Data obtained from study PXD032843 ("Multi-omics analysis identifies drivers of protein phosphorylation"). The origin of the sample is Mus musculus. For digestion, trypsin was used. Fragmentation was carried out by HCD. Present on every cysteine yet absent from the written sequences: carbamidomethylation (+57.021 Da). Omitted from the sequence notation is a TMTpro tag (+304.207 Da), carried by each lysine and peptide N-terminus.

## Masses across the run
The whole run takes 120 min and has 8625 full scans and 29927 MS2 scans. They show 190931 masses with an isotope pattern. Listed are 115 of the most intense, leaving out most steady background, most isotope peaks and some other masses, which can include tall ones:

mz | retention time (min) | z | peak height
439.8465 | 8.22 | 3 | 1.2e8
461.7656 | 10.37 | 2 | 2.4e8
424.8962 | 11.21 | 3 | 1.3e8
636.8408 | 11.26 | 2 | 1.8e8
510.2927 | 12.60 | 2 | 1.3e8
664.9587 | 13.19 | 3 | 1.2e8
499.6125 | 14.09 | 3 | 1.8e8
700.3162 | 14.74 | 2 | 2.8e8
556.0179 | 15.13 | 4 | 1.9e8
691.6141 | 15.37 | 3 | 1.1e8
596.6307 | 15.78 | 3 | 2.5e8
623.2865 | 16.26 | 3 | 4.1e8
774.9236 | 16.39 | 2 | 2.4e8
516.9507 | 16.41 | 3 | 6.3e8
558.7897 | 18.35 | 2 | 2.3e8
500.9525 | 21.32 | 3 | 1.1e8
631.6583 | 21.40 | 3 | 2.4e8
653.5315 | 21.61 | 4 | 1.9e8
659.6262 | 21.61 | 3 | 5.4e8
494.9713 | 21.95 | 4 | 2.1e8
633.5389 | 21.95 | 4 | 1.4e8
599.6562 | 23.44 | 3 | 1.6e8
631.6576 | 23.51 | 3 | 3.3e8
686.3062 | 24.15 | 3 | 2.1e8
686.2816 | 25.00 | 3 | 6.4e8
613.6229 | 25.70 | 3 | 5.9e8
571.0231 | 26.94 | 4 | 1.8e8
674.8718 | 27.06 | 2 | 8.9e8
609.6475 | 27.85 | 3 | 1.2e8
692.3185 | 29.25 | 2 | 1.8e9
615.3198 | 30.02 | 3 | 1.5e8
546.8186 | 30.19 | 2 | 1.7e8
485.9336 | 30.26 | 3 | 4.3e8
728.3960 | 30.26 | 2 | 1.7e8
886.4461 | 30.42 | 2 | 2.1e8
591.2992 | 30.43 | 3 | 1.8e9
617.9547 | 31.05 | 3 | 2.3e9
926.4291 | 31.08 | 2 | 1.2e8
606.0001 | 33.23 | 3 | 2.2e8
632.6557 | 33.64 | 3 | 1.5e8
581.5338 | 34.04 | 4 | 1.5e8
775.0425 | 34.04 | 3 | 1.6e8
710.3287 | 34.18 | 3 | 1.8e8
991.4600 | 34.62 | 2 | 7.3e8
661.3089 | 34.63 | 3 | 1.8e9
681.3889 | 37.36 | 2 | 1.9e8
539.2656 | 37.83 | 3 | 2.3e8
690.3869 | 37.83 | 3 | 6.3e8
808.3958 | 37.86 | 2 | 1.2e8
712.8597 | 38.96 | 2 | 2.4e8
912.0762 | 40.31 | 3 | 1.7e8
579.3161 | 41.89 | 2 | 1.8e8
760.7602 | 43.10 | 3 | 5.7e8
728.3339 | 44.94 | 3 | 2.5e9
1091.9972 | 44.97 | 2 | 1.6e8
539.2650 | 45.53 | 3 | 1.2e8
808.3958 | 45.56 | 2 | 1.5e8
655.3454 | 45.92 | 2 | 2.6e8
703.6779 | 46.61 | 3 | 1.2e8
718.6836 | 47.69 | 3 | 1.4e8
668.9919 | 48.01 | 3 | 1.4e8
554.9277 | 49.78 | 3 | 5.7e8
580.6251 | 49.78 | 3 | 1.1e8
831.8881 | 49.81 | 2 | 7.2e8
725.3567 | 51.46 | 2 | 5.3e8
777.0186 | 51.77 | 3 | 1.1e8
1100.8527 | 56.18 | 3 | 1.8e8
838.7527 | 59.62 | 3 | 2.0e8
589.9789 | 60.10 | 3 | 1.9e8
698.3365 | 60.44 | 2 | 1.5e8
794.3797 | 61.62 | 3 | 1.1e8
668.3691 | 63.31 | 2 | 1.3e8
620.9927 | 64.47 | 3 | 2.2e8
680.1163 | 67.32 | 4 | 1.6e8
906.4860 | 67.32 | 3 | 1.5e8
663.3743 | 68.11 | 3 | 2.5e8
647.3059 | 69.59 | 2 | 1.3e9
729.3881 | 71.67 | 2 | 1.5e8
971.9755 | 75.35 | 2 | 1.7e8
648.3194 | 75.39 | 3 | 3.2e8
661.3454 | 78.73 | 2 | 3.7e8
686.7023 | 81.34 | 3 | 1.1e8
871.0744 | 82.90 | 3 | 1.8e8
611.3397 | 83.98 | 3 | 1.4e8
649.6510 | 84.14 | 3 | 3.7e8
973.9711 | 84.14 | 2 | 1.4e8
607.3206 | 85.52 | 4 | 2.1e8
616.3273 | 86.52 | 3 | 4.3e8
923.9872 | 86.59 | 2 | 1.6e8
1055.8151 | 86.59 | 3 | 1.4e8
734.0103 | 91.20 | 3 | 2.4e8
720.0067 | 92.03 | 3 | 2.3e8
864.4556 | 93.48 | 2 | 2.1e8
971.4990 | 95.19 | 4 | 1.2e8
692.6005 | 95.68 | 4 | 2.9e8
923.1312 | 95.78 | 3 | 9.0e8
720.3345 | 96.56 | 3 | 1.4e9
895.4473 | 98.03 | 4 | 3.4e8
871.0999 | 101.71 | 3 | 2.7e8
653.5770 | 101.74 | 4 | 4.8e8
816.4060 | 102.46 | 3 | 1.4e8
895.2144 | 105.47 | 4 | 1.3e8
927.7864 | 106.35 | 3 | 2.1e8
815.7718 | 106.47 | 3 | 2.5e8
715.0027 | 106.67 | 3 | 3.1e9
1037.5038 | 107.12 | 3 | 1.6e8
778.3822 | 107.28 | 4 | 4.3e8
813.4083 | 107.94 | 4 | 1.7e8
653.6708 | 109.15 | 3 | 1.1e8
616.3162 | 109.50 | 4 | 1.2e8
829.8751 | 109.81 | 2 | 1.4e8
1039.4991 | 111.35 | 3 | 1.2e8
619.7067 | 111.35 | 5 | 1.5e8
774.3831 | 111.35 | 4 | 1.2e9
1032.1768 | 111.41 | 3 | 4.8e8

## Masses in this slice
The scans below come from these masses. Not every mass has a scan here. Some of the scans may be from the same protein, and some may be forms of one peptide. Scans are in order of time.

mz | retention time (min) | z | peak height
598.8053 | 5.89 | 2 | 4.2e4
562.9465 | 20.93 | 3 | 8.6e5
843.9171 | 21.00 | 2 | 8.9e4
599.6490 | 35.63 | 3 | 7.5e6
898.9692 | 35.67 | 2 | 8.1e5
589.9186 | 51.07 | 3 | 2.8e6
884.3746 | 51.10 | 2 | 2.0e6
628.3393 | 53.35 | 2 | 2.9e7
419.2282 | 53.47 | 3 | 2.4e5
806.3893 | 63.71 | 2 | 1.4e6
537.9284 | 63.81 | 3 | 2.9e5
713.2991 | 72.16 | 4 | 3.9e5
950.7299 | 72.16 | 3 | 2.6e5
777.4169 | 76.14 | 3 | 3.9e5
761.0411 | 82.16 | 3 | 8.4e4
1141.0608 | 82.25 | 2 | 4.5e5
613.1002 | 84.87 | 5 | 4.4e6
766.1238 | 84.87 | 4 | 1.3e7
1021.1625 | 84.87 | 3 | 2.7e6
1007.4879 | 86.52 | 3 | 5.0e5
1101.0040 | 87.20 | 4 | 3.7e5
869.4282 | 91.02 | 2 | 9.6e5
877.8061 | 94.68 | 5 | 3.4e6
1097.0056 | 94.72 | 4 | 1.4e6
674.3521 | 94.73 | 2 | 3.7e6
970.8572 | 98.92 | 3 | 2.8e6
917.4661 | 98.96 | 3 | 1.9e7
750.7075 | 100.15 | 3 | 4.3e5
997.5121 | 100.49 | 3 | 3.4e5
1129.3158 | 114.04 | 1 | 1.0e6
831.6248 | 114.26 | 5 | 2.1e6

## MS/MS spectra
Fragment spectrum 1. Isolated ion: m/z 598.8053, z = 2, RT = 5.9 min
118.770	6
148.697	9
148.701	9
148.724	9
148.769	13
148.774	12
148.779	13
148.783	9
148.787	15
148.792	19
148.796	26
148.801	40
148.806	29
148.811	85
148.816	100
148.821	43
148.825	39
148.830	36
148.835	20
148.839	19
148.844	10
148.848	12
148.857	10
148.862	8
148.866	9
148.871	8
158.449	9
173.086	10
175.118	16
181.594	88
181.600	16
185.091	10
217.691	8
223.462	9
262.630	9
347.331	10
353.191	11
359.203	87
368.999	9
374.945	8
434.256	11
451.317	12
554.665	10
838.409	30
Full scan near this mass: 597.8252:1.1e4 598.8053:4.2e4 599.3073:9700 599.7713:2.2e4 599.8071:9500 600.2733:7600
Peptide candidates:
- ETTSDPSR - long shot, 25%
From: Tensin-1 (Tns1, E9Q0S6), if the peptide is right
What each peak is: 175.118 -> y1 +R | 359.203 -> y3 +PS | 434.256 -> b1 +E | 838.409 -> b5

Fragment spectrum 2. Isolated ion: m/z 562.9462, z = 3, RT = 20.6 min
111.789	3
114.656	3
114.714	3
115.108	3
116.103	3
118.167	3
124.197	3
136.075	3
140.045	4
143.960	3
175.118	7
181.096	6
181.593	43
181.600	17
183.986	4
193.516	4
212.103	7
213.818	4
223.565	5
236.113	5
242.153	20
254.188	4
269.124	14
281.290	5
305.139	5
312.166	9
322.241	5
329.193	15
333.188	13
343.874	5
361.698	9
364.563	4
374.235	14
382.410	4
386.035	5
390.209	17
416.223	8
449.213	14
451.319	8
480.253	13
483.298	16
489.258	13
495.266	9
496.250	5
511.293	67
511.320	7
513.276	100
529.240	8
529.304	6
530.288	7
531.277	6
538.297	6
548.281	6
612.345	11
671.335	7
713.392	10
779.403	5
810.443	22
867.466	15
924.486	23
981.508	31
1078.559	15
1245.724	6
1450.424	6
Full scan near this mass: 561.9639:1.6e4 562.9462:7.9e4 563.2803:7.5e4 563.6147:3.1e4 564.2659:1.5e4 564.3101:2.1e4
Peptide candidates:
- S(+79.97)HPGGGPTVPSPGR - near certain, 99%
From: Tensin-1 (Tns1, E9Q0S6)
What each peak is: 175.118 -> y1 +R | 329.193 -> y3 +PG | 416.223 -> y4 +S | 513.276 -> y5 +P | 612.345 -> y6 +V | 713.392 -> y7 +T | 810.443 -> y8 +P | 867.466 -> y9 +G | 924.486 -> y10 +G | 981.508 -> y11 +G | 1078.559 -> y12 +P | 305.139 -> b2++ +S(+79.97)H | 312.166 -> y3-NH3 | 495.266 -> y5-H2O | 496.250 -> y5-NH3 | 511.293 -> b2-H3PO4 | 333.188 -> b4-H3PO4++ | 361.698 -> b5-H3PO4++ | 779.403 -> b6-H3PO4 | 390.209 -> b6-H3PO4++ | 489.258 -> b8-H3PO4++ | 529.240 -> b8-H2O++ | 530.288 -> p-H3PO4+++ | 212.103 -> internal PGG | 269.124 -> internal PGGG

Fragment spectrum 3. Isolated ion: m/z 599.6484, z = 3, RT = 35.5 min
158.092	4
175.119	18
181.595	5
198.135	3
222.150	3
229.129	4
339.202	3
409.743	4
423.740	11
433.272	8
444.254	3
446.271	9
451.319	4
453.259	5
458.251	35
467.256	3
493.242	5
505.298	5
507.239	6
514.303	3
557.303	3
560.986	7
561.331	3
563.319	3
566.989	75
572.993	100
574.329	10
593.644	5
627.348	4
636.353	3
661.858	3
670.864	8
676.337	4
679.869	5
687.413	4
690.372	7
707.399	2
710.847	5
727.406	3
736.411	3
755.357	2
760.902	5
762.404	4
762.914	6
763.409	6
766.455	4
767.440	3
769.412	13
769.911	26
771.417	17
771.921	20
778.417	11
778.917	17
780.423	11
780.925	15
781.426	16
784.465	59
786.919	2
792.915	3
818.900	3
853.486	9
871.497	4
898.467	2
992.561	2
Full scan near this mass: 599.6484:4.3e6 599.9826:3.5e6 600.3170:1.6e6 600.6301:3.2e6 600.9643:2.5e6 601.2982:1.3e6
Peptide candidates:
- QQERS(+79.97)PLQSLAR - near certain, 99%
From: Tensin-1 (Tns1, E9Q0S6)
What each peak is: 175.119 -> y1 +R | 446.271 -> y4 +SLA | 574.329 -> y5 +Q | 687.413 -> y6 +L | 784.465 -> y7 +P | 433.272 -> b1 +Q | 561.331 -> b2 +Q | 690.372 -> b3 +E | 423.740 -> b4++ +R | 507.239 -> b5++ +S(+79.97) | 676.337 -> b8++ +PLQ | 158.092 -> y1-NH3 | 229.129 -> y2-NH3 | 557.303 -> y5-NH3 | 766.455 -> y7-H2O | 767.440 -> y7-NH3 | 853.486 -> y8-H3PO4 | 505.298 -> y9-H3PO4++ | 458.251 -> b5-H3PO4++ | 563.319 -> b7-H3PO4++ | 627.348 -> b8-H3PO4++ | 670.864 -> b9-H3PO4++ | 710.847 -> b9-H2O++ | 727.406 -> b10-H3PO4++ | 566.989 -> p-H3PO4+++ | 593.644 -> p-H2O+++ | 339.202 -> internal PLQ

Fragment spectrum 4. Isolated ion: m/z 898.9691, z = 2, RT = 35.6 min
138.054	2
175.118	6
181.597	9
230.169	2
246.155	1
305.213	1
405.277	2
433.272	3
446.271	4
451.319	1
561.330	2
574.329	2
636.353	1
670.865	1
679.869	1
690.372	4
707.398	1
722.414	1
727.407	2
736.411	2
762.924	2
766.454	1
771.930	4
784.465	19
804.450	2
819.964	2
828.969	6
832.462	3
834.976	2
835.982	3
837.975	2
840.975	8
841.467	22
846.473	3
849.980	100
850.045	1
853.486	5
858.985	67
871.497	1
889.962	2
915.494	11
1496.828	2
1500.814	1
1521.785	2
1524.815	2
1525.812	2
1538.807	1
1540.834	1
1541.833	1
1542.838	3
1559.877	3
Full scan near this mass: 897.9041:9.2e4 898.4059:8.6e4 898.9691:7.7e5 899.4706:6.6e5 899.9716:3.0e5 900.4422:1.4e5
Same neutral mass as scan 3, at another charge and at about the same time. The peaks in common include that scan's b1, b2, b3, y1, y4, y5 and y7.
Peptide candidates:
- QQERS(+79.97)PLQSLAR - near certain, 99%
From: Tensin-1 (Tns1, E9Q0S6)
What each peak is: 175.118 -> y1 +R | 246.155 -> y2 +A | 446.271 -> y4 +SL | 574.329 -> y5 +Q | 784.465 -> y7 +PL | 433.272 -> b1 +Q | 561.330 -> b2 +Q | 690.372 -> b3 +E | 846.473 -> b4 +R | 766.454 -> y7-H2O | 853.486 -> y8-H3PO4 | 915.494 -> b5-H3PO4 | 670.865 -> b9-H3PO4++ | 727.407 -> b10-H3PO4++ | 762.924 -> b11-H3PO4++ | 405.277 -> a1 | 849.980 -> p-H3PO4++ | 889.962 -> p-H2O++ | 305.213 -> cleaved tag

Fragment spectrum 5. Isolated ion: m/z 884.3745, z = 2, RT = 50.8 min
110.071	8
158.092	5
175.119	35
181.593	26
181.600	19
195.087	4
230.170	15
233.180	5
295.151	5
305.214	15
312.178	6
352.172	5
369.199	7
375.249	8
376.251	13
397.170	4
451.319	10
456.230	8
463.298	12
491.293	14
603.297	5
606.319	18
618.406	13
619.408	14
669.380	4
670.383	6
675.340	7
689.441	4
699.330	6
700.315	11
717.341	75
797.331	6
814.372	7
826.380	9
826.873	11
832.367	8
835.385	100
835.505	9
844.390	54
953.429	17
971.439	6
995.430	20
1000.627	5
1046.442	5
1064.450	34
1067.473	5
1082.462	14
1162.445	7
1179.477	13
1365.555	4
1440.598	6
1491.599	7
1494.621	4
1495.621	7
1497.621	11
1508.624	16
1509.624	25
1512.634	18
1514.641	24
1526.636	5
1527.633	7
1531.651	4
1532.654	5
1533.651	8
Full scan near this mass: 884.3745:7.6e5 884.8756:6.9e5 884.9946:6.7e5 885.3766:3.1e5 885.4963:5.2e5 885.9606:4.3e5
Peptide candidates:
- WDS(+79.97)YDNFSGHR - near certain, 99%
From: Tensin-1 (Tns1, E9Q0S6)
What each peak is: 175.119 -> y1 +R | 312.178 -> y2 +H | 369.199 -> y3 +G | 456.230 -> y4 +S | 603.297 -> y5 +F | 717.341 -> y6 +N | 832.367 -> y7 +D | 995.430 -> y8 +Y | 491.293 -> b1 +W | 606.319 -> b2 +D | 158.092 -> y1-NH3 | 295.151 -> y2-NH3 | 352.172 -> y3-NH3 | 699.330 -> y6-H2O | 700.315 -> y6-NH3 | 1064.450 -> y9-H3PO4 | 1179.477 -> y10-H3PO4 | 675.340 -> b3-H3PO4 | 953.429 -> b5-H3PO4 | 1067.473 -> b6-H3PO4 | 463.298 -> a1 | 835.385 -> p-H3PO4++ | 195.087 -> internal GH | 110.071 -> imm(H) | 305.214 -> cleaved tag

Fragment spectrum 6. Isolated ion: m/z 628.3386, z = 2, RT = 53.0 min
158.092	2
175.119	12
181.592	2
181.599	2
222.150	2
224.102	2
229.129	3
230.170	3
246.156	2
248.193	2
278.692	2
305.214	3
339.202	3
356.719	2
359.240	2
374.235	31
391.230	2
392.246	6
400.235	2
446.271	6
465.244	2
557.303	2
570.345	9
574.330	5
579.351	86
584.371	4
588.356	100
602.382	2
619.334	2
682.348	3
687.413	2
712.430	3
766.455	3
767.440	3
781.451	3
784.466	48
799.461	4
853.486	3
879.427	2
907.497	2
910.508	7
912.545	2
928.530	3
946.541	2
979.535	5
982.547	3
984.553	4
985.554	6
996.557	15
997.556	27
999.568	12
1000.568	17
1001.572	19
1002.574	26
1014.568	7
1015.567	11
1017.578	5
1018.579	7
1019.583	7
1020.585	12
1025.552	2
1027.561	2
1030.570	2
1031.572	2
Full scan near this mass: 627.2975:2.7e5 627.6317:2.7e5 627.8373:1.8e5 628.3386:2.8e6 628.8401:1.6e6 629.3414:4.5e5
Compared with scan 3, this peptide measures about 541.26 Da lighter. Shared peaks include that scan's y1, y4, y5, y6 and y7.
Peptide candidates:
- S(+79.97)PLQSLAR - near certain, 99%
From: Tensin-1 (Tns1, E9Q0S6)
What each peak is: 175.119 -> y1 +R | 246.156 -> y2 +A | 359.240 -> y3 +L | 446.271 -> y4 +S | 574.330 -> y5 +Q | 687.413 -> y6 +L | 784.466 -> y7 +P | 682.348 -> b3 +S(+79.97)PL | 158.092 -> y1-NH3 | 229.129 -> y2-NH3 | 557.303 -> y5-NH3 | 766.455 -> y7-H2O | 767.440 -> y7-NH3 | 584.371 -> b3-H3PO4 | 712.430 -> b4-H3PO4 | 799.461 -> b5-H3PO4 | 879.427 -> b5-H2O | 912.545 -> b6-H3PO4 | 579.351 -> p-H3PO4++ | 619.334 -> p-H2O++ | 339.202 -> internal PLQ | 305.214 -> cleaved tag

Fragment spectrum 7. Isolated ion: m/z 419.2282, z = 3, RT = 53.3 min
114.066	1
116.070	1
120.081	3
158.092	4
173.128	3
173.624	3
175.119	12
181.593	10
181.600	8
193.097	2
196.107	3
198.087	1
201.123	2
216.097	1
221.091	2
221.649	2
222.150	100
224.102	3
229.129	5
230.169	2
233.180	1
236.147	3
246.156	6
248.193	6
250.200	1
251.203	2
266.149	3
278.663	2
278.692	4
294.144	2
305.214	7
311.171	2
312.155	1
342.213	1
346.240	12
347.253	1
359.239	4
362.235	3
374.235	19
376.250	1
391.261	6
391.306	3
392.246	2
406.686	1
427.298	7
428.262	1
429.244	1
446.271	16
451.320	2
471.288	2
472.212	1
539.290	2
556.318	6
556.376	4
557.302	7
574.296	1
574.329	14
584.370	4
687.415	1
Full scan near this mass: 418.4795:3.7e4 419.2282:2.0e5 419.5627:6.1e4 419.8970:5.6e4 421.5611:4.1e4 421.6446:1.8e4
The same neutral mass as scan 6, in a different charge state and at about the same time. The peaks in common include scan 6's y1, y2, y3, y4, y5 and y6.
Peptide candidates:
- S(+79.97)PLQSLAR - near certain, 99%
From: Tensin-1 (Tns1, E9Q0S6)
What each peak is: 175.119 -> y1 +R | 246.156 -> y2 +A | 359.239 -> y3 +L | 446.271 -> y4 +S | 574.329 -> y5 +Q | 687.415 -> y6 +L | 472.212 -> b1 +S(+79.97) | 158.092 -> y1-NH3 | 229.129 -> y2-NH3 | 342.213 -> y3-NH3 | 428.262 -> y4-H2O | 429.244 -> y4-NH3 | 556.318 -> y5-H2O | 557.302 -> y5-NH3 | 278.663 -> y5-H2O++ | 471.288 -> b2-H3PO4 | 584.370 -> b3-H3PO4 | 305.214 -> cleaved tag

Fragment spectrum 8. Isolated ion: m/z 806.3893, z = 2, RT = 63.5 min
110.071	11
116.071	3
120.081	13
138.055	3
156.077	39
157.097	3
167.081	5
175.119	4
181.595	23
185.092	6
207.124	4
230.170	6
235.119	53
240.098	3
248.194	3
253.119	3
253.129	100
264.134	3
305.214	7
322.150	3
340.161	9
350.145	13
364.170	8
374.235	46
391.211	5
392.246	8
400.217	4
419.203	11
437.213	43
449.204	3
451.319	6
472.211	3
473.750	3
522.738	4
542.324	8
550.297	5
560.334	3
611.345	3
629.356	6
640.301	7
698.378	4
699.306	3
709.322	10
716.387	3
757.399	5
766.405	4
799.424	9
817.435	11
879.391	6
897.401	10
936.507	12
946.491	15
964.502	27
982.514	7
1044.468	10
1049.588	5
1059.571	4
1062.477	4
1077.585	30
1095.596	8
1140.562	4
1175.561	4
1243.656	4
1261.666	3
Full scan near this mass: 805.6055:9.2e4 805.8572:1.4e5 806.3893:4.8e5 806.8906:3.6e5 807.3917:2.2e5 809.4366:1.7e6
Peptide candidates:
- S(+79.97)PASSTFLPSPH - near certain, 99%
From: Tensin-1 (Tns1, E9Q0S6)
What each peak is: 156.077 -> y1 +H | 253.129 -> y2 +P | 340.161 -> y3 +S | 437.213 -> y4 +P | 550.297 -> y5 +L | 1140.562 -> y11 | 472.211 -> b1 +S(+79.97) | 640.301 -> b3 +PA | 1062.477 -> b7 | 1175.561 -> b8 +L | 235.119 -> y2-H2O | 322.150 -> y3-H2O | 419.203 -> y4-H2O | 542.324 -> b3-H3PO4 | 629.356 -> b4-H3PO4 | 709.322 -> b4-H2O | 716.387 -> b5-H3PO4 | 817.435 -> b6-H3PO4 | 897.401 -> b6-H2O | 964.502 -> b7-H3PO4 | 1044.468 -> b7-H2O | 1077.585 -> b8-H3PO4 | 1261.666 -> b10-H3PO4 | 757.399 -> p-H3PO4++ | 157.097 -> internal PS-CO | 167.081 -> internal PS-H2O | 185.092 -> internal PS | 110.071 -> imm(H) | 120.081 -> imm(F) | 305.214 -> cleaved tag

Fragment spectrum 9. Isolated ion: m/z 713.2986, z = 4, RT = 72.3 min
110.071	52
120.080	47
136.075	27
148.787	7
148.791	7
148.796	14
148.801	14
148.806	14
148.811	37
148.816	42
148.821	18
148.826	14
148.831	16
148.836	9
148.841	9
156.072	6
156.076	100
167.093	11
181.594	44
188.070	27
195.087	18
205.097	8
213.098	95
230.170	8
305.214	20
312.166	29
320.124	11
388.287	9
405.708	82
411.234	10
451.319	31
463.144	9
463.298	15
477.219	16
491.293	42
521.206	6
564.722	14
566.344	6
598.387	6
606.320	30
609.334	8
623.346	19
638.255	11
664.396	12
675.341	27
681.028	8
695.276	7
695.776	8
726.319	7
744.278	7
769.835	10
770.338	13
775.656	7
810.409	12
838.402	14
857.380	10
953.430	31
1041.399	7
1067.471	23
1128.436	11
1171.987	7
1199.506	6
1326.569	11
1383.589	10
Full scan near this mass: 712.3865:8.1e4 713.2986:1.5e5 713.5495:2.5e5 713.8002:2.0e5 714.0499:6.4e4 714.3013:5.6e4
Peptide candidates:
- WDS(+79.97)YDNFSGHREDGMEEVVGH - near certain, 99%
From: Tensin-1 (Tns1, E9Q0S6)
What each peak is: 156.076 -> y1 +H | 213.098 -> y2 +G | 312.166 -> y3 +V | 411.234 -> y4 +V | 857.380 -> y8 | 726.319 -> y13++ | 769.835 -> y14++ +S | 491.293 -> b1 +W | 606.320 -> b2 +D | 195.087 -> y2-H2O | 675.341 -> b3-H3PO4 | 838.402 -> b4-H3PO4 | 953.430 -> b5-H3PO4 | 1067.471 -> b6-H3PO4 | 463.298 -> a1 | 110.071 -> imm(H) | 120.080 -> imm(F) | 136.075 -> imm(Y) | 305.214 -> cleaved tag | 770.338 -> y14++ M+1

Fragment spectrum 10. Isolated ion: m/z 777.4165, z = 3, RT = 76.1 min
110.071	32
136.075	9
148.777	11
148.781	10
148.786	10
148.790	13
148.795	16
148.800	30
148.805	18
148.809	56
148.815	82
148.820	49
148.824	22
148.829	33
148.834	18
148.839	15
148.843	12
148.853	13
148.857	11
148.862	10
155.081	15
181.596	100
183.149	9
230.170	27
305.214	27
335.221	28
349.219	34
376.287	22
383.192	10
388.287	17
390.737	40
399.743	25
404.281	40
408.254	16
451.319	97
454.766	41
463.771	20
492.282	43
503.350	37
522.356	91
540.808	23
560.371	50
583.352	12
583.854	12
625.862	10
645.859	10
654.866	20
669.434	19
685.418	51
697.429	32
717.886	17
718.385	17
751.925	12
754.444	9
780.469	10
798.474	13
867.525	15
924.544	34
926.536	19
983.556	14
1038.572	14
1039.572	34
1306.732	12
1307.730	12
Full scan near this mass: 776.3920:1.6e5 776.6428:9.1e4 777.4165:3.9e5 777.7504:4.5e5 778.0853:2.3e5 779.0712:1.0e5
Peptide candidates:
- VVGHTQGPLDGS(+79.97)LYAK - near certain, 99%
From: Tensin-1 (Tns1, E9Q0S6)
What each peak is: 451.319 -> y1 +K | 522.356 -> y2 +A | 685.418 -> y3 +Y | 404.281 -> b1 +V | 503.350 -> b2 +V | 560.371 -> b3 +G | 697.429 -> b4 +H | 349.219 -> b4++ | 798.474 -> b5 +T | 399.743 -> b5++ | 926.536 -> b6 +Q | 463.771 -> b6++ | 983.556 -> b7 +G | 492.282 -> b7++ | 540.808 -> b8++ +P | 654.866 -> b10++ +LD | 867.525 -> y5-H3PO4 | 924.544 -> y6-H3PO4 | 1039.572 -> y7-H3PO4 | 1306.732 -> y10-H3PO4 | 780.469 -> b5-H2O | 390.737 -> b5-H2O++ | 454.766 -> b6-H2O++ | 645.859 -> b10-H2O++ | 717.886 -> b12-H3PO4++ | 376.287 -> a1 | 669.434 -> a4 | 155.081 -> internal GP | 383.192 -> internal GPLD | 110.071 -> imm(H) | 136.075 -> imm(Y) | 305.214 -> cleaved tag | 718.385 -> b12-H3PO4++ M+1 | 1307.730 -> y10-H3PO4 M+1

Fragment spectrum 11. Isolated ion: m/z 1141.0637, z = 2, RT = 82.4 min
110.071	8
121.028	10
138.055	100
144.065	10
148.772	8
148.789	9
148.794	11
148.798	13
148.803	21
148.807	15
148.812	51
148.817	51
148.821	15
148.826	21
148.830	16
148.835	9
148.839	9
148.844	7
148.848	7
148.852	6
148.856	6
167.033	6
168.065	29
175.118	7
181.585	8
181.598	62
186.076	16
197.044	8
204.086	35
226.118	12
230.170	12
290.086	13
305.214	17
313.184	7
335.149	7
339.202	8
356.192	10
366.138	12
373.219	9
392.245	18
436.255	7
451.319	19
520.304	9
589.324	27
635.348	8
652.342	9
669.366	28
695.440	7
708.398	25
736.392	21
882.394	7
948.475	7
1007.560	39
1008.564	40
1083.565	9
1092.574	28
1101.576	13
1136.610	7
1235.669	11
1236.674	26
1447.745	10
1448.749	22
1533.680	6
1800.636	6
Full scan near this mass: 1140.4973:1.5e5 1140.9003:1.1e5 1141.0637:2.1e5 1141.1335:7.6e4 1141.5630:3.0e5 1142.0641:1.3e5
Peptide candidates:
- SQS(+79.97)FPDVEPQLPQAPTR - near certain, 99%
From: Tensin-1 (Tns1, E9Q0S6)
What each peak is: 175.118 -> y1 +R | 373.219 -> y3 +PT | 669.366 -> y6 +PQA | 1007.560 -> y9 +PQL | 1136.610 -> y10 +E | 1235.669 -> y11 +V | 1447.745 -> y13 +PD | 392.245 -> b1 +S | 520.304 -> b2 +Q | 356.192 -> y3-NH3 | 652.342 -> y6-NH3 | 589.324 -> b3-H3PO4 | 736.392 -> b4-H3PO4 | 948.475 -> b6-H3PO4 | 305.214 -> cleaved tag | 1008.564 -> y9 M+1

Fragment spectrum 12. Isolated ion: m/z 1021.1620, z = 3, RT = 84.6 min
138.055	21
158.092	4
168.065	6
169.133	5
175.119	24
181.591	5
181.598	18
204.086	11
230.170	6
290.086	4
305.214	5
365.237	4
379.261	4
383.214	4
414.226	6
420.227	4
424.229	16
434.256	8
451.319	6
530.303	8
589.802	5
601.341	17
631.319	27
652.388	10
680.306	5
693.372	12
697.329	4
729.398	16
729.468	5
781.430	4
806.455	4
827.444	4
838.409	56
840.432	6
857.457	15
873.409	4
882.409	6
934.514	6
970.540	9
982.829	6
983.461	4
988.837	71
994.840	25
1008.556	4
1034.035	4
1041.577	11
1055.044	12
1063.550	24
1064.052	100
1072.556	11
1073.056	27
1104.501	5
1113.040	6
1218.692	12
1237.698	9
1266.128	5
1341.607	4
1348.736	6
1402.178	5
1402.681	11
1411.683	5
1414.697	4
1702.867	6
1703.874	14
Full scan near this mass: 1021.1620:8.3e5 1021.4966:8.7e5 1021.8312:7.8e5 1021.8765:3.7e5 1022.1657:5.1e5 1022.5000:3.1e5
Peptide candidates:
- ETTSDPSRT(+79.97)PEEEPLNLEGLVAHR - very likely, 85%
From: Tensin-1 (Tns1, E9Q0S6)
What each peak is: 175.119 -> y1 +R | 383.214 -> y3 +AH | 652.388 -> y6 +GLV | 781.430 -> y7 +E | 1008.556 -> y9 +NL | 1218.692 -> y11 +PL | 1702.867 -> y15 | 434.256 -> b1 +E | 838.409 -> b5 | 589.802 -> b8++ +PSR | 680.306 -> b9++ +T(+79.97) | 158.092 -> y1-NH3 | 601.341 -> y11-NH3++ | 1063.550 -> y19-H3PO4++ | 1341.607 -> b9-H2O | 631.319 -> b9-H3PO4++ | 873.409 -> b13-H3PO4++ | 305.214 -> cleaved tag

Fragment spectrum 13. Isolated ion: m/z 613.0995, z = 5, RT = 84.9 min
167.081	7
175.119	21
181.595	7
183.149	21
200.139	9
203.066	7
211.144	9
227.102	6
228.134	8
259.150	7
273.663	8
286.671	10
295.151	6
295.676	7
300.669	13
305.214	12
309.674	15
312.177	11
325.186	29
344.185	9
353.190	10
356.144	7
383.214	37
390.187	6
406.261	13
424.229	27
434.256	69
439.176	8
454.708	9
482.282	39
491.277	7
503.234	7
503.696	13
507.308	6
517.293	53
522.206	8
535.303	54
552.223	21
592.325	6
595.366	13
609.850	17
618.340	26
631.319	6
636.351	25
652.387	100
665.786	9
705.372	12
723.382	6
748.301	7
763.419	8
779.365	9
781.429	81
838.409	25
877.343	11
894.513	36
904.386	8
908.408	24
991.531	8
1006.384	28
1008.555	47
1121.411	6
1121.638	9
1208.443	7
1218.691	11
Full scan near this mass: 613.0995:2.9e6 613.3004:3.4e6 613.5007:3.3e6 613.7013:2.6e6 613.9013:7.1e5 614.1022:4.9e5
Same neutral mass as scan 12, in a different charge state and at about the same time. Shared peaks include scan 12's b1, b5, y1, y3, y6, y7, y9 and y11.
Peptide candidates:
- ETTSDPSRT(+79.97)PEEEPLNLEGLVAHR - toss-up, 55%
- ETTSDPS(+79.97)RTPEEEPLNLEGLVAHR - toss-up, 45%
The fragments leave the site open.
From: Tensin-1 (Tns1, E9Q0S6)
What each peak is, taking the likeliest candidate: 175.119 -> y1 +R | 312.177 -> y2 +H | 383.214 -> y3 +A | 482.282 -> y4 +V | 595.366 -> y5 +L | 652.387 -> y6 +G | 781.429 -> y7 +E | 894.513 -> y8 +L | 1008.555 -> y9 +N | 1121.638 -> y10 +L | 1218.691 -> y11 +P | 609.850 -> y11++ | 434.256 -> b1 +E | 535.303 -> b2 +T | 636.351 -> b3 +T | 723.382 -> b4 +S | 838.409 -> b5 +D | 295.151 -> y2-NH3 | 763.419 -> y7-H2O | 991.531 -> y9-NH3 | 517.293 -> b2-H2O | 618.340 -> b3-H2O | 705.372 -> b4-H2O | 631.319 -> b9-H3PO4++ | 406.261 -> a1 | 507.308 -> a2 | 183.149 -> internal PL-CO | 200.139 -> internal LN-CO | 203.066 -> internal SD | 211.144 -> internal PL | 227.102 -> internal PE | 228.134 -> internal LN | 325.186 -> internal PLN | 356.144 -> internal PEE | 522.206 -> internal PSRT(+79.97) | 748.301 -> internal PSRT(+79.97)PE | 305.214 -> cleaved tag

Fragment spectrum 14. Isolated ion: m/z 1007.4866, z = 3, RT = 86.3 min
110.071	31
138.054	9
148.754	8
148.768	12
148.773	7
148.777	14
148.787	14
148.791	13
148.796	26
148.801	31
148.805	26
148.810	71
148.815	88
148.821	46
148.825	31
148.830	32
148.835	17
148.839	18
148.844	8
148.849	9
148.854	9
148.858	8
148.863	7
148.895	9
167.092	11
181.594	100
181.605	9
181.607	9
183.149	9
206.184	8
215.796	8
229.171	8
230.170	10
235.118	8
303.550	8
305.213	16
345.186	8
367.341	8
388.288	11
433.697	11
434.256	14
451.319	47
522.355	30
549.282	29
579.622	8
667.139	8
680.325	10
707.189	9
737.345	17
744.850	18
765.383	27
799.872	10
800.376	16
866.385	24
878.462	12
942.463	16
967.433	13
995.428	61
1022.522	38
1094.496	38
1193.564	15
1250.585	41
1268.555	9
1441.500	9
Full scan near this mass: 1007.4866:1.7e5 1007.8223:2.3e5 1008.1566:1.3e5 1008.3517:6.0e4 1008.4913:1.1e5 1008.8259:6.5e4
Compared with scan 10, this peptide measures about 690.21 Da heavier. The peaks in common include that scan's y1 and y2. Moved by the same mass, divided by the ion's charge: scan 10's b1 to 1094.496 (b7 here), b2 to 1193.564 (b8 here), b3 to 1250.585 (b9 here), b5++ to 744.850 (b11++ here).
Peptide candidates:
- EDGMEEVVGHTQGPLDGSLY(+79.97)AK - near certain, 99%
From: Tensin-1 (Tns1, E9Q0S6)
What each peak is: 451.319 -> y1 +K | 522.355 -> y2 +A | 765.383 -> y3 +Y(+79.97) | 878.462 -> y4 +L | 1022.522 -> y6 +GS | 434.256 -> b1 +E | 549.282 -> b2 +D | 737.345 -> b4 +GM | 866.385 -> b5 +E | 995.428 -> b6 +E | 1094.496 -> b7 +V | 1193.564 -> b8 +V | 1250.585 -> b9 +G | 744.850 -> b11++ +HT | 942.463 -> b15++ | 799.872 -> b12-H2O++ | 967.433 -> a6 | 110.071 -> imm(H) | 305.213 -> cleaved tag | 800.376 -> b12-H2O++ M+1

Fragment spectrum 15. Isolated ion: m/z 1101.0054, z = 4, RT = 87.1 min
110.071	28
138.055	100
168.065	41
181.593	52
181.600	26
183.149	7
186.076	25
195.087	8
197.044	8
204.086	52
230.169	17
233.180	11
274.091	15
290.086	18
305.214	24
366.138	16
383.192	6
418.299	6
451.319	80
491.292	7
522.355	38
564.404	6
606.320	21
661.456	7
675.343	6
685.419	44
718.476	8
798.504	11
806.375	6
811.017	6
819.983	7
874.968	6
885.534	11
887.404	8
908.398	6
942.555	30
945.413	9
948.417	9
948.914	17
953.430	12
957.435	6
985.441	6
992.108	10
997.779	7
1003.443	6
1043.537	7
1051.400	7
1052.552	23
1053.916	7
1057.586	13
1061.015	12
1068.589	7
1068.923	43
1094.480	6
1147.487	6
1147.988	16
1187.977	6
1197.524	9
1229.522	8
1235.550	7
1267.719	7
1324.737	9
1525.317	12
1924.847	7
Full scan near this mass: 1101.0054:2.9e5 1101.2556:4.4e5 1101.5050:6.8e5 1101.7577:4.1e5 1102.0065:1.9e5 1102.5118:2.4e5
Relative to scan 10, the neutral mass is about 2070.76 Da heavier. Shared peaks include scan 10's y1, y2 and y3.
Peptide candidates:
- WDS(+79.97)YDNFSGHREDGM(+15.99)EEVVGHTQGPLDGSLYAK - very likely, 90%
From: Tensin-1 (Tns1, E9Q0S6)
What each peak is: 451.319 -> y1 +K | 522.355 -> y2 +A | 685.419 -> y3 +Y | 798.504 -> y4 +L | 885.534 -> y5 +S | 942.555 -> y6 +G | 1057.586 -> y7 +D | 1267.719 -> y9 +PL | 1324.737 -> y10 +G | 491.292 -> b1 +W | 606.320 -> b2 +D | 1051.400 -> b5 +S(+79.97)YD | 675.343 -> b3-H3PO4 | 953.430 -> b5-H3PO4 | 948.417 -> b13-H3PO4++ | 383.192 -> internal GPLD | 110.071 -> imm(H) | 305.214 -> cleaved tag | 948.914 -> b13-H3PO4++ M+1

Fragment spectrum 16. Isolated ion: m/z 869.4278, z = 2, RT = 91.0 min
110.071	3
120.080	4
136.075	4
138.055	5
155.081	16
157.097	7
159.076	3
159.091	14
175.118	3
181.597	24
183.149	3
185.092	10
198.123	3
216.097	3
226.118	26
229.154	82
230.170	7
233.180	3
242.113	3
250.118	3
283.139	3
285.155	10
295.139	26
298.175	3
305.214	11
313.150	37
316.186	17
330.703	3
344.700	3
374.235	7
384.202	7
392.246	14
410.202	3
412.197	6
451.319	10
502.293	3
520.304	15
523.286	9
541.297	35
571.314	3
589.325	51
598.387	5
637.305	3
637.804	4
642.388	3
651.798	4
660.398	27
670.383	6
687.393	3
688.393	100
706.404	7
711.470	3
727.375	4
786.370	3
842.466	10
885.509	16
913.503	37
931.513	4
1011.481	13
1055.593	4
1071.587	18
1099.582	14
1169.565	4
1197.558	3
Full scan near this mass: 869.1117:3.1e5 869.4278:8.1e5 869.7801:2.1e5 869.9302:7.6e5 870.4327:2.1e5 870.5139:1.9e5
Peptide candidates:
- SQS(+79.97)VPGAWPGASPL - near certain, 99%
From: Tensin-1 (Tns1, E9Q0S6)
What each peak is: 229.154 -> y2 +PL | 316.186 -> y3 +S | 541.297 -> y6 +PGA | 727.375 -> y7 +W | 392.246 -> b1 +S | 520.304 -> b2 +Q | 786.370 -> b4 +S(+79.97)V | 1011.481 -> b7 +PGA | 1197.558 -> b8 +W | 298.175 -> y3-H2O | 523.286 -> y6-H2O | 502.293 -> b2-H2O | 589.325 -> b3-H3PO4 | 688.393 -> b4-H3PO4 | 842.466 -> b6-H3PO4 | 913.503 -> b7-H3PO4 | 1099.582 -> b8-H3PO4 | 1169.565 -> a8 | 155.081 -> internal PG | 157.097 -> internal SP-CO | 159.076 -> internal AS | 185.092 -> internal SP | 216.097 -> internal GAS | 226.118 -> internal PGA | 313.150 -> internal PGAS | 410.202 -> internal PGASP | 412.197 -> internal PGAW | 159.091 -> imm(W) | 305.214 -> cleaved tag

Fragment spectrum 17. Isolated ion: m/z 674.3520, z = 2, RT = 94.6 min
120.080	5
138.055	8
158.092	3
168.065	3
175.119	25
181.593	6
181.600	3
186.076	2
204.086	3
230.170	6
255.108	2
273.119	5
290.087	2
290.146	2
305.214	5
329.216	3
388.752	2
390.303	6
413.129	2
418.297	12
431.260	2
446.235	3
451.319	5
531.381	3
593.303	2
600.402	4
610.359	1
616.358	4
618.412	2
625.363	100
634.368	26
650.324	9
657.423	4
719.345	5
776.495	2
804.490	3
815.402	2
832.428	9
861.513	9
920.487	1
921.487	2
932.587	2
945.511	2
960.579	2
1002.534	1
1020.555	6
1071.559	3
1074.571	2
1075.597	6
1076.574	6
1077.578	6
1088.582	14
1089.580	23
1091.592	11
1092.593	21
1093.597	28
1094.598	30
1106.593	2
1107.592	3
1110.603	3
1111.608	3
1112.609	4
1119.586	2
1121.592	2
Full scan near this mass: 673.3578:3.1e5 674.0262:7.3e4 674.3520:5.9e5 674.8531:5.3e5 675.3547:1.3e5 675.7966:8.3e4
Peptide candidates:
- LLS(+79.97)GFGVDR - near certain, 99%
From: Tensin-1 (Tns1, E9Q0S6)
What each peak is: 175.119 -> y1 +R | 290.146 -> y2 +D | 446.235 -> y4 +GV | 593.303 -> y5 +F | 650.324 -> y6 +G | 418.297 -> b1 +L | 531.381 -> b2 +L | 158.092 -> y1-NH3 | 273.119 -> y2-NH3 | 719.345 -> y7-H3PO4 | 832.428 -> y8-H3PO4 | 600.402 -> b3-H3PO4 | 657.423 -> b4-H3PO4 | 804.490 -> b5-H3PO4 | 861.513 -> b6-H3PO4 | 960.579 -> b7-H3PO4 | 390.303 -> a1 | 625.363 -> p-H3PO4++ | 120.080 -> imm(F) | 305.214 -> cleaved tag

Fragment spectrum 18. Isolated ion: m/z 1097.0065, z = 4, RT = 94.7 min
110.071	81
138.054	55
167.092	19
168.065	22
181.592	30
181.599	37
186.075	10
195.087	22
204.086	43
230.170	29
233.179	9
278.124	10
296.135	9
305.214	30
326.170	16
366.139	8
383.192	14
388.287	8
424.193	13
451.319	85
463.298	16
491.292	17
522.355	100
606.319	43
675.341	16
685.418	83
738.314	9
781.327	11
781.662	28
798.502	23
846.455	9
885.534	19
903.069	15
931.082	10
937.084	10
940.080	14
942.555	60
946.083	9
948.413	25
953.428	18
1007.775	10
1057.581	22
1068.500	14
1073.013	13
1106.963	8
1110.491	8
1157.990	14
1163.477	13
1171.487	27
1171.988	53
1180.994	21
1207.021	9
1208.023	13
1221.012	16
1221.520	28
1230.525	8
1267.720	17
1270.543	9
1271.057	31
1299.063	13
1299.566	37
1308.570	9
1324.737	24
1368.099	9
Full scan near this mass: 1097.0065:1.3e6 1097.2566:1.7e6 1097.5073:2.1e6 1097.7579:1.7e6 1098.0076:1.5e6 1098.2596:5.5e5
Against scan 15, the neutral mass is about 16.00 Da lighter. The peaks in common include that scan's y2, y3, y4, y5, y6, y7, y9 and y10.
Peptide candidates:
- WDS(+79.97)YDNFSGHREDGMEEVVGHTQGPLDGSLYAK - near certain, 99%
From: Tensin-1 (Tns1, E9Q0S6)
What each peak is: 451.319 -> y1 +K | 522.355 -> y2 +A | 685.418 -> y3 +Y | 798.502 -> y4 +L | 885.534 -> y5 +S | 942.555 -> y6 +G | 1057.581 -> y7 +D | 1267.720 -> y9 +PL | 1324.737 -> y10 +G | 491.292 -> b1 +W | 606.319 -> b2 +D | 675.341 -> b3-H3PO4 | 953.428 -> b5-H3PO4 | 948.413 -> b13-H3PO4++ | 1106.963 -> b16-H3PO4++ | 1171.487 -> b17-H3PO4++ | 1221.012 -> b18-H3PO4++ | 1299.063 -> b20-H3PO4++ | 463.298 -> a1 | 167.092 -> internal GH-CO | 195.087 -> internal GH | 278.124 -> internal GHT-H2O | 296.135 -> internal GHT | 326.170 -> internal PLD | 383.192 -> internal GPLD | 424.193 -> internal GHTQ | 110.071 -> imm(H) | 305.214 -> cleaved tag | 1171.988 -> b17-H3PO4++ M+1 | 1221.520 -> b18-H3PO4++ M+1 | 1299.566 -> b20-H3PO4++ M+1

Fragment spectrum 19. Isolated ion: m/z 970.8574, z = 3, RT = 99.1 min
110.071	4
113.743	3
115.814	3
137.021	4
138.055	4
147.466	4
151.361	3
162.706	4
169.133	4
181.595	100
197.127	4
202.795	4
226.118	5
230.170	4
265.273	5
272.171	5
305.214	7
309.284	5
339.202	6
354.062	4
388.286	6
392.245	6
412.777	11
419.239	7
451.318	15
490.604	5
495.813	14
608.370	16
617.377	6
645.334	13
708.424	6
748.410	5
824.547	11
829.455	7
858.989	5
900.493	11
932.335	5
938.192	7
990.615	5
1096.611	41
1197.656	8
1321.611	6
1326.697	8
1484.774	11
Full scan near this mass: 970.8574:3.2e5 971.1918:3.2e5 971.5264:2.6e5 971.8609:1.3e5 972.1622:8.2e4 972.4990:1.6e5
Peptide candidates:
- SKPS(+79.97)PQLSAETPVAALPEFPR - near certain, 99%
From: Tensin-1 (Tns1, E9Q0S6)
What each peak is: 272.171 -> y2 +PR | 419.239 -> y3 +F | 645.334 -> y5 +PE | 829.455 -> y7 +AL | 900.493 -> y8 +A | 1096.611 -> y10 +PV | 1197.656 -> y11 +T | 1326.697 -> y12 +E | 1484.774 -> y14 +SA | 392.245 -> b1 +S | 824.547 -> b2 +K | 412.777 -> b2++ | 990.615 -> b4-H3PO4 | 495.813 -> b4-H3PO4++ | 608.370 -> b6-H3PO4++ | 708.424 -> b8-H3PO4++ | 748.410 -> b8-H2O++ | 858.989 -> b11-H3PO4++ | 938.192 -> p-H3PO4+++ | 169.133 -> internal PV-CO | 197.127 -> internal PV | 226.118 -> internal PQ | 339.202 -> internal PQL | 305.214 -> cleaved tag

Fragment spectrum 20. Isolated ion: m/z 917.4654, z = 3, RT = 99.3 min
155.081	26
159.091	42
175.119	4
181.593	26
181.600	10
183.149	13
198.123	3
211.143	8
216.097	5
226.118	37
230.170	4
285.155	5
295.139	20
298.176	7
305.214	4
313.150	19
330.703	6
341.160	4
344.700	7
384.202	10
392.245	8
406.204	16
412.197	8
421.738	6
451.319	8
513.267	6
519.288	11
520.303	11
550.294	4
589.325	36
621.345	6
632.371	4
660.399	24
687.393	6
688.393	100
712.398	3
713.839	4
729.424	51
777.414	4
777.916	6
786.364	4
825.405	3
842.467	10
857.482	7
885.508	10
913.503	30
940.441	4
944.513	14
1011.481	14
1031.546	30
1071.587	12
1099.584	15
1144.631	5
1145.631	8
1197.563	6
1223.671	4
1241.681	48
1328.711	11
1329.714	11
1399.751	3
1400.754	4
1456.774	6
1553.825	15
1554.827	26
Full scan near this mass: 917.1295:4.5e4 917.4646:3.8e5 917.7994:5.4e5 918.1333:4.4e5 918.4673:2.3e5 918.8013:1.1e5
Compared with scan 16, this peptide measures about 1012.53 Da heavier. The peaks in common include scan 16's b1, b2, b4, b7 and b8. Moved by the same mass: scan 16's y2 to 1241.681 (y12 here), y3 to 1328.711 (y13 here), y6 to 1553.825 (y16 here).
Peptide candidates:
- SQS(+79.97)VPGAWPGASPLSSQPLLGSSR - near certain, 99%
From: Tensin-1 (Tns1, E9Q0S6)
What each peak is: 175.119 -> y1 +R | 406.204 -> y4 +GSS | 519.288 -> y5 +L | 632.371 -> y6 +L | 729.424 -> y7 +P | 857.482 -> y8 +Q | 944.513 -> y9 +S | 1031.546 -> y10 +S | 1144.631 -> y11 +L | 1241.681 -> y12 +P | 621.345 -> y12++ | 1328.711 -> y13 +S | 1399.751 -> y14 +A | 1456.774 -> y15 +G | 1553.825 -> y16 +P | 777.414 -> y16++ | 392.245 -> b1 +S | 520.303 -> b2 +Q | 786.364 -> b4 +S(+79.97)V | 940.441 -> b6 +PG | 1011.481 -> b7 +A | 1197.563 -> b8 +W | 712.398 -> y7-NH3 | 1223.671 -> y12-H2O | 589.325 -> b3-H3PO4 | 688.393 -> b4-H3PO4 | 842.467 -> b6-H3PO4 | 913.503 -> b7-H3PO4 | 1099.584 -> b8-H3PO4 | 155.081 -> internal PG | 183.149 -> internal PL-CO | 198.123 -> internal QP-CO | 211.143 -> internal PL | 216.097 -> internal SQ | 226.118 -> internal QP | 295.139 -> internal SQP-H2O | 298.176 -> internal SPL | 313.150 -> internal SQP | 341.160 -> internal WPG | 412.197 -> internal PGAW | 513.267 -> internal PLSSQ | 159.091 -> imm(W) | 305.214 -> cleaved tag | 777.916 -> y16++ M+1 | 1329.714 -> y13 M+1 | 1400.754 -> y14 M+1 | 1554.827 -> y16 M+1

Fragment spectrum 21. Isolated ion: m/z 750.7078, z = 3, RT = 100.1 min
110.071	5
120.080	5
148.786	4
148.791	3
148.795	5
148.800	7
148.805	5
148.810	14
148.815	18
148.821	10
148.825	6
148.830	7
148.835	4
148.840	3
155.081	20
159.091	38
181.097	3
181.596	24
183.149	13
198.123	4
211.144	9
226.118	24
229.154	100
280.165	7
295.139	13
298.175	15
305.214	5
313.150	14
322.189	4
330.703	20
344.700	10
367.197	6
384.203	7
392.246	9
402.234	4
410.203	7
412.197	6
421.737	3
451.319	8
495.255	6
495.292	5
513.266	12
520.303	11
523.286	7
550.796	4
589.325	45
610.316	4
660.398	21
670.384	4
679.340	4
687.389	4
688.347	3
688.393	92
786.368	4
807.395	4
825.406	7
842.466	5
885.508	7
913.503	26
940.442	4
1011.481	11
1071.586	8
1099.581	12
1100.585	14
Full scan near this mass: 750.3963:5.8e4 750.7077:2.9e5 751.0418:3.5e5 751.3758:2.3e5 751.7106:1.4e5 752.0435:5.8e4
Against scan 20, this peptide measures about 500.27 Da lighter. Shared peaks include that scan's b1, b2, b4, b6 and b7. Shifted by that mass: that scan's y7 to 229.154 (y2 here).
Peptide candidates:
- SQS(+79.97)VPGAWPGASPLSSQPL - very likely, 90%
From: Tensin-1 (Tns1, E9Q0S6)
What each peak is: 229.154 -> y2 +PL | 392.246 -> b1 +S | 520.303 -> b2 +Q | 786.368 -> b4 +S(+79.97)V | 940.442 -> b6 +PG | 1011.481 -> b7 +A | 211.144 -> y2-H2O | 513.266 -> y5-H2O | 589.325 -> b3-H3PO4 | 688.393 -> b4-H3PO4 | 842.466 -> b6-H3PO4 | 913.503 -> b7-H3PO4 | 1099.581 -> b8-H3PO4 | 155.081 -> internal PG | 198.123 -> internal QP-CO | 226.118 -> internal QP | 280.165 -> internal SPL-H2O | 295.139 -> internal SQP-H2O | 298.175 -> internal SPL | 313.150 -> internal SQP | 410.203 -> internal PGASP | 412.197 -> internal PGAW | 523.286 -> internal PGASPL | 610.316 -> internal PLSSQP | 159.091 -> imm(W) | 305.214 -> cleaved tag | 1100.585 -> b8-H3PO4 M+1

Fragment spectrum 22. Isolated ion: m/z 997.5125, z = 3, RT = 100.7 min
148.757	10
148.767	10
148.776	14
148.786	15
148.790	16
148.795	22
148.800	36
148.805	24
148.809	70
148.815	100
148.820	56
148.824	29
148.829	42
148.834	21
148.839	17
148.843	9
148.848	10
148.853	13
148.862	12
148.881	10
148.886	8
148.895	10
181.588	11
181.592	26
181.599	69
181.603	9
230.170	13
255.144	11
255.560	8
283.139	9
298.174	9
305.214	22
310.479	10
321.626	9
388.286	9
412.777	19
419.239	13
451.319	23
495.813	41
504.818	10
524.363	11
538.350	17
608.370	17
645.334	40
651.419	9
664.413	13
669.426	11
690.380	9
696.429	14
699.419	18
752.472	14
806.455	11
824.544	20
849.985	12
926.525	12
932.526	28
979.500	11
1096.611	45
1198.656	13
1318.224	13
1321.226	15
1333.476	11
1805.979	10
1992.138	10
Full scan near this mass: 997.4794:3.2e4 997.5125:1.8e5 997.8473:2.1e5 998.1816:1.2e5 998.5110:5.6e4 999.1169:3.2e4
Compared with scan 19, the neutral mass is about 79.97 Da heavier. Recurring here: scan 19's b2, b2++, y3, y5 and y10.
Peptide candidates:
- SKPS(+79.97)PQLSAET(+79.97)PVAALPEFPR - likely, 75%
- SKPS(+79.97)PQLS(+79.97)AETPVAALPEFPR - long shot, 15%
The fragments leave the site open.
From: Tensin-1 (Tns1, E9Q0S6)
What each peak is, taking the likeliest candidate: 419.239 -> y3 +FPR | 645.334 -> y5 +PE | 1096.611 -> y10 | 824.544 -> b2 +SK | 412.777 -> b2++ | 255.144 -> y2-NH3 | 495.813 -> b4-H3PO4++ | 608.370 -> b6-H3PO4++ | 305.214 -> cleaved tag

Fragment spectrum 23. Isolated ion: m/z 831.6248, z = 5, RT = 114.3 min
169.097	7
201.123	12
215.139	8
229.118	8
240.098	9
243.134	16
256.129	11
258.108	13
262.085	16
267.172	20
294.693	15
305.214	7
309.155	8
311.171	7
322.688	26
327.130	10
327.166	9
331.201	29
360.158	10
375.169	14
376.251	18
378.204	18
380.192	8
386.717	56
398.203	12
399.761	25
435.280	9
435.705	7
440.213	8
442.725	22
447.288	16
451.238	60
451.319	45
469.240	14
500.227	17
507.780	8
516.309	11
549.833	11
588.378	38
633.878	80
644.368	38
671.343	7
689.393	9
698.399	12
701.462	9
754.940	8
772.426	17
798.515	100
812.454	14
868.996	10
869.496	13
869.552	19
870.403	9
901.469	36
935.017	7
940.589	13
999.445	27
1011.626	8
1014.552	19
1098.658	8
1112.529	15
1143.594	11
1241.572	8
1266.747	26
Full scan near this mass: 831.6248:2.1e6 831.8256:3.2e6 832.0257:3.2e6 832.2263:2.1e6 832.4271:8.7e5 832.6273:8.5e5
Peptide candidates:
- AAS(+79.97)QQEIEQSIETLNM(+15.99)LMLDLEPASAAAPLHK - toss-up, 55%
- AAS(+79.97)QQEIEQSIETLNMLM(+15.99)LDLEPASAAAPLHK - toss-up, 45%
The fragments leave the site open.
From: Tensin-1 (Tns1, E9Q0S6)
What each peak is, taking the likeliest candidate: 451.319 -> y1 +K | 588.378 -> y2 +H | 294.693 -> y2++ | 701.462 -> y3 +L | 798.515 -> y4 +P | 399.761 -> y4++ | 869.552 -> y5 +A | 435.280 -> y5++ | 940.589 -> y6 +A | 1011.626 -> y7 +A | 1098.658 -> y8 +S | 549.833 -> y8++ | 1266.747 -> y10 +PA | 633.878 -> y10++ | 698.399 -> y11++ +E | 754.940 -> y12++ +L | 812.454 -> y13++ +D | 868.996 -> y14++ +L | 376.251 -> b1 +A | 447.288 -> b2 +A | 870.403 -> b5 +S(+79.97)QQ | 999.445 -> b6 +E | 1112.529 -> b7 +I | 1241.572 -> b8 +E | 689.393 -> y11-H2O++ | 516.309 -> b3-H3PO4 | 644.368 -> b4-H3PO4 | 772.426 -> b5-H3PO4 | 901.469 -> b6-H3PO4 | 1014.552 -> b7-H3PO4 | 1143.594 -> b8-H3PO4 | 169.097 -> internal PA | 201.123 -> internal SI | 215.139 -> internal TL | 229.118 -> internal LD | 240.098 -> internal QE-H2O | 243.134 -> internal EI | 256.129 -> internal PAS | 258.108 -> internal QE | 262.085 -> internal NM(+15.99) | 311.171 -> internal AAAP | 327.166 -> internal PASA | 360.158 -> internal MLD | 375.169 -> internal LNM(+15.99) | 398.203 -> internal PASAA | 469.240 -> internal PASAAA | 305.214 -> cleaved tag | 869.496 -> y14++ M+1

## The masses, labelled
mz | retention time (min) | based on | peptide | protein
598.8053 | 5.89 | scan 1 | ETTSDPSR (only a guess) | Tns1, if the peptide is right
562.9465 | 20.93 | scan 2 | S(+79.97)HPGGGPTVPSPGR | Tns1
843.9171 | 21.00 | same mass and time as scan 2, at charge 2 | S(+79.97)HPGGGPTVPSPGR | Tns1
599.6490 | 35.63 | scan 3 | QQERS(+79.97)PLQSLAR | Tns1
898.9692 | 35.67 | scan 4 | QQERS(+79.97)PLQSLAR | Tns1
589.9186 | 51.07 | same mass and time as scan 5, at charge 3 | WDS(+79.97)YDNFSGHR | Tns1
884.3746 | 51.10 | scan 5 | WDS(+79.97)YDNFSGHR | Tns1
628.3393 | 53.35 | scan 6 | S(+79.97)PLQSLAR | Tns1
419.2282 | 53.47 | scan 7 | S(+79.97)PLQSLAR | Tns1
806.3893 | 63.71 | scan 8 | S(+79.97)PASSTFLPSPH | Tns1
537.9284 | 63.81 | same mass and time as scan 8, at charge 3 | S(+79.97)PASSTFLPSPH | Tns1
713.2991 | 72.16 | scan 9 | WDS(+79.97)YDNFSGHREDGMEEVVGH | Tns1
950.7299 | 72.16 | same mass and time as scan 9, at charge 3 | WDS(+79.97)YDNFSGHREDGMEEVVGH | Tns1
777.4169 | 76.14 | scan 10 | VVGHTQGPLDGS(+79.97)LYAK | Tns1
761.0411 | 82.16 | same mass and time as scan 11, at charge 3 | SQS(+79.97)FPDVEPQLPQAPTR | Tns1
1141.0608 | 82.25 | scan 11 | SQS(+79.97)FPDVEPQLPQAPTR | Tns1
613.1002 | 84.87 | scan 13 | ETTSDPSRT(+79.97)PEEEPLNLEGLVAHR (site uncertain) | Tns1
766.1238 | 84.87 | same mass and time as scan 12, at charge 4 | ETTSDPSRT(+79.97)PEEEPLNLEGLVAHR | Tns1
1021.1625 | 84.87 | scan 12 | ETTSDPSRT(+79.97)PEEEPLNLEGLVAHR | Tns1
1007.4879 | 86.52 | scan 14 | EDGMEEVVGHTQGPLDGSLY(+79.97)AK | Tns1
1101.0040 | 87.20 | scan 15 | WDS(+79.97)YDNFSGHREDGM(+15.99)EEVVGHTQGPLDGSLYAK | Tns1
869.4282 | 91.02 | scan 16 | SQS(+79.97)VPGAWPGASPL | Tns1
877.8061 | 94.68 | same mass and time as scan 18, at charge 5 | WDS(+79.97)YDNFSGHREDGMEEVVGHTQGPLDGSLYAK | Tns1
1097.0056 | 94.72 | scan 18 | WDS(+79.97)YDNFSGHREDGMEEVVGHTQGPLDGSLYAK | Tns1
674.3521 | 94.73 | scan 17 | LLS(+79.97)GFGVDR | Tns1
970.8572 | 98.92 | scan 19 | SKPS(+79.97)PQLSAETPVAALPEFPR | Tns1
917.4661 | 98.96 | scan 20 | SQS(+79.97)VPGAWPGASPLSSQPLLGSSR | Tns1
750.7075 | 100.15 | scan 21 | SQS(+79.97)VPGAWPGASPLSSQPL | Tns1
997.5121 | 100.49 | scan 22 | SKPS(+79.97)PQLSAET(+79.97)PVAALPEFPR (site uncertain) | Tns1
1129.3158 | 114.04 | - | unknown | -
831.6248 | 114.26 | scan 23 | AAS(+79.97)QQEIEQSIETLNM(+15.99)LMLDLEPASAAAPLHK (site uncertain) | Tns1

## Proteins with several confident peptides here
- Scans 2, 3, 4, 5, 6, 7, 8, 9, 10, 11, 12, 13, 14, 15, 16, 17, 18, 19, 20, 21, 22 and 23: 17 peptides of Tensin-1 (Tns1, E9Q0S6). These scans cover residues 507-539, 614-622, 636-649, 790-806, 832-920, 971-982 and 1007-1030 of its 1888 residues. Scan 1 may belong here too.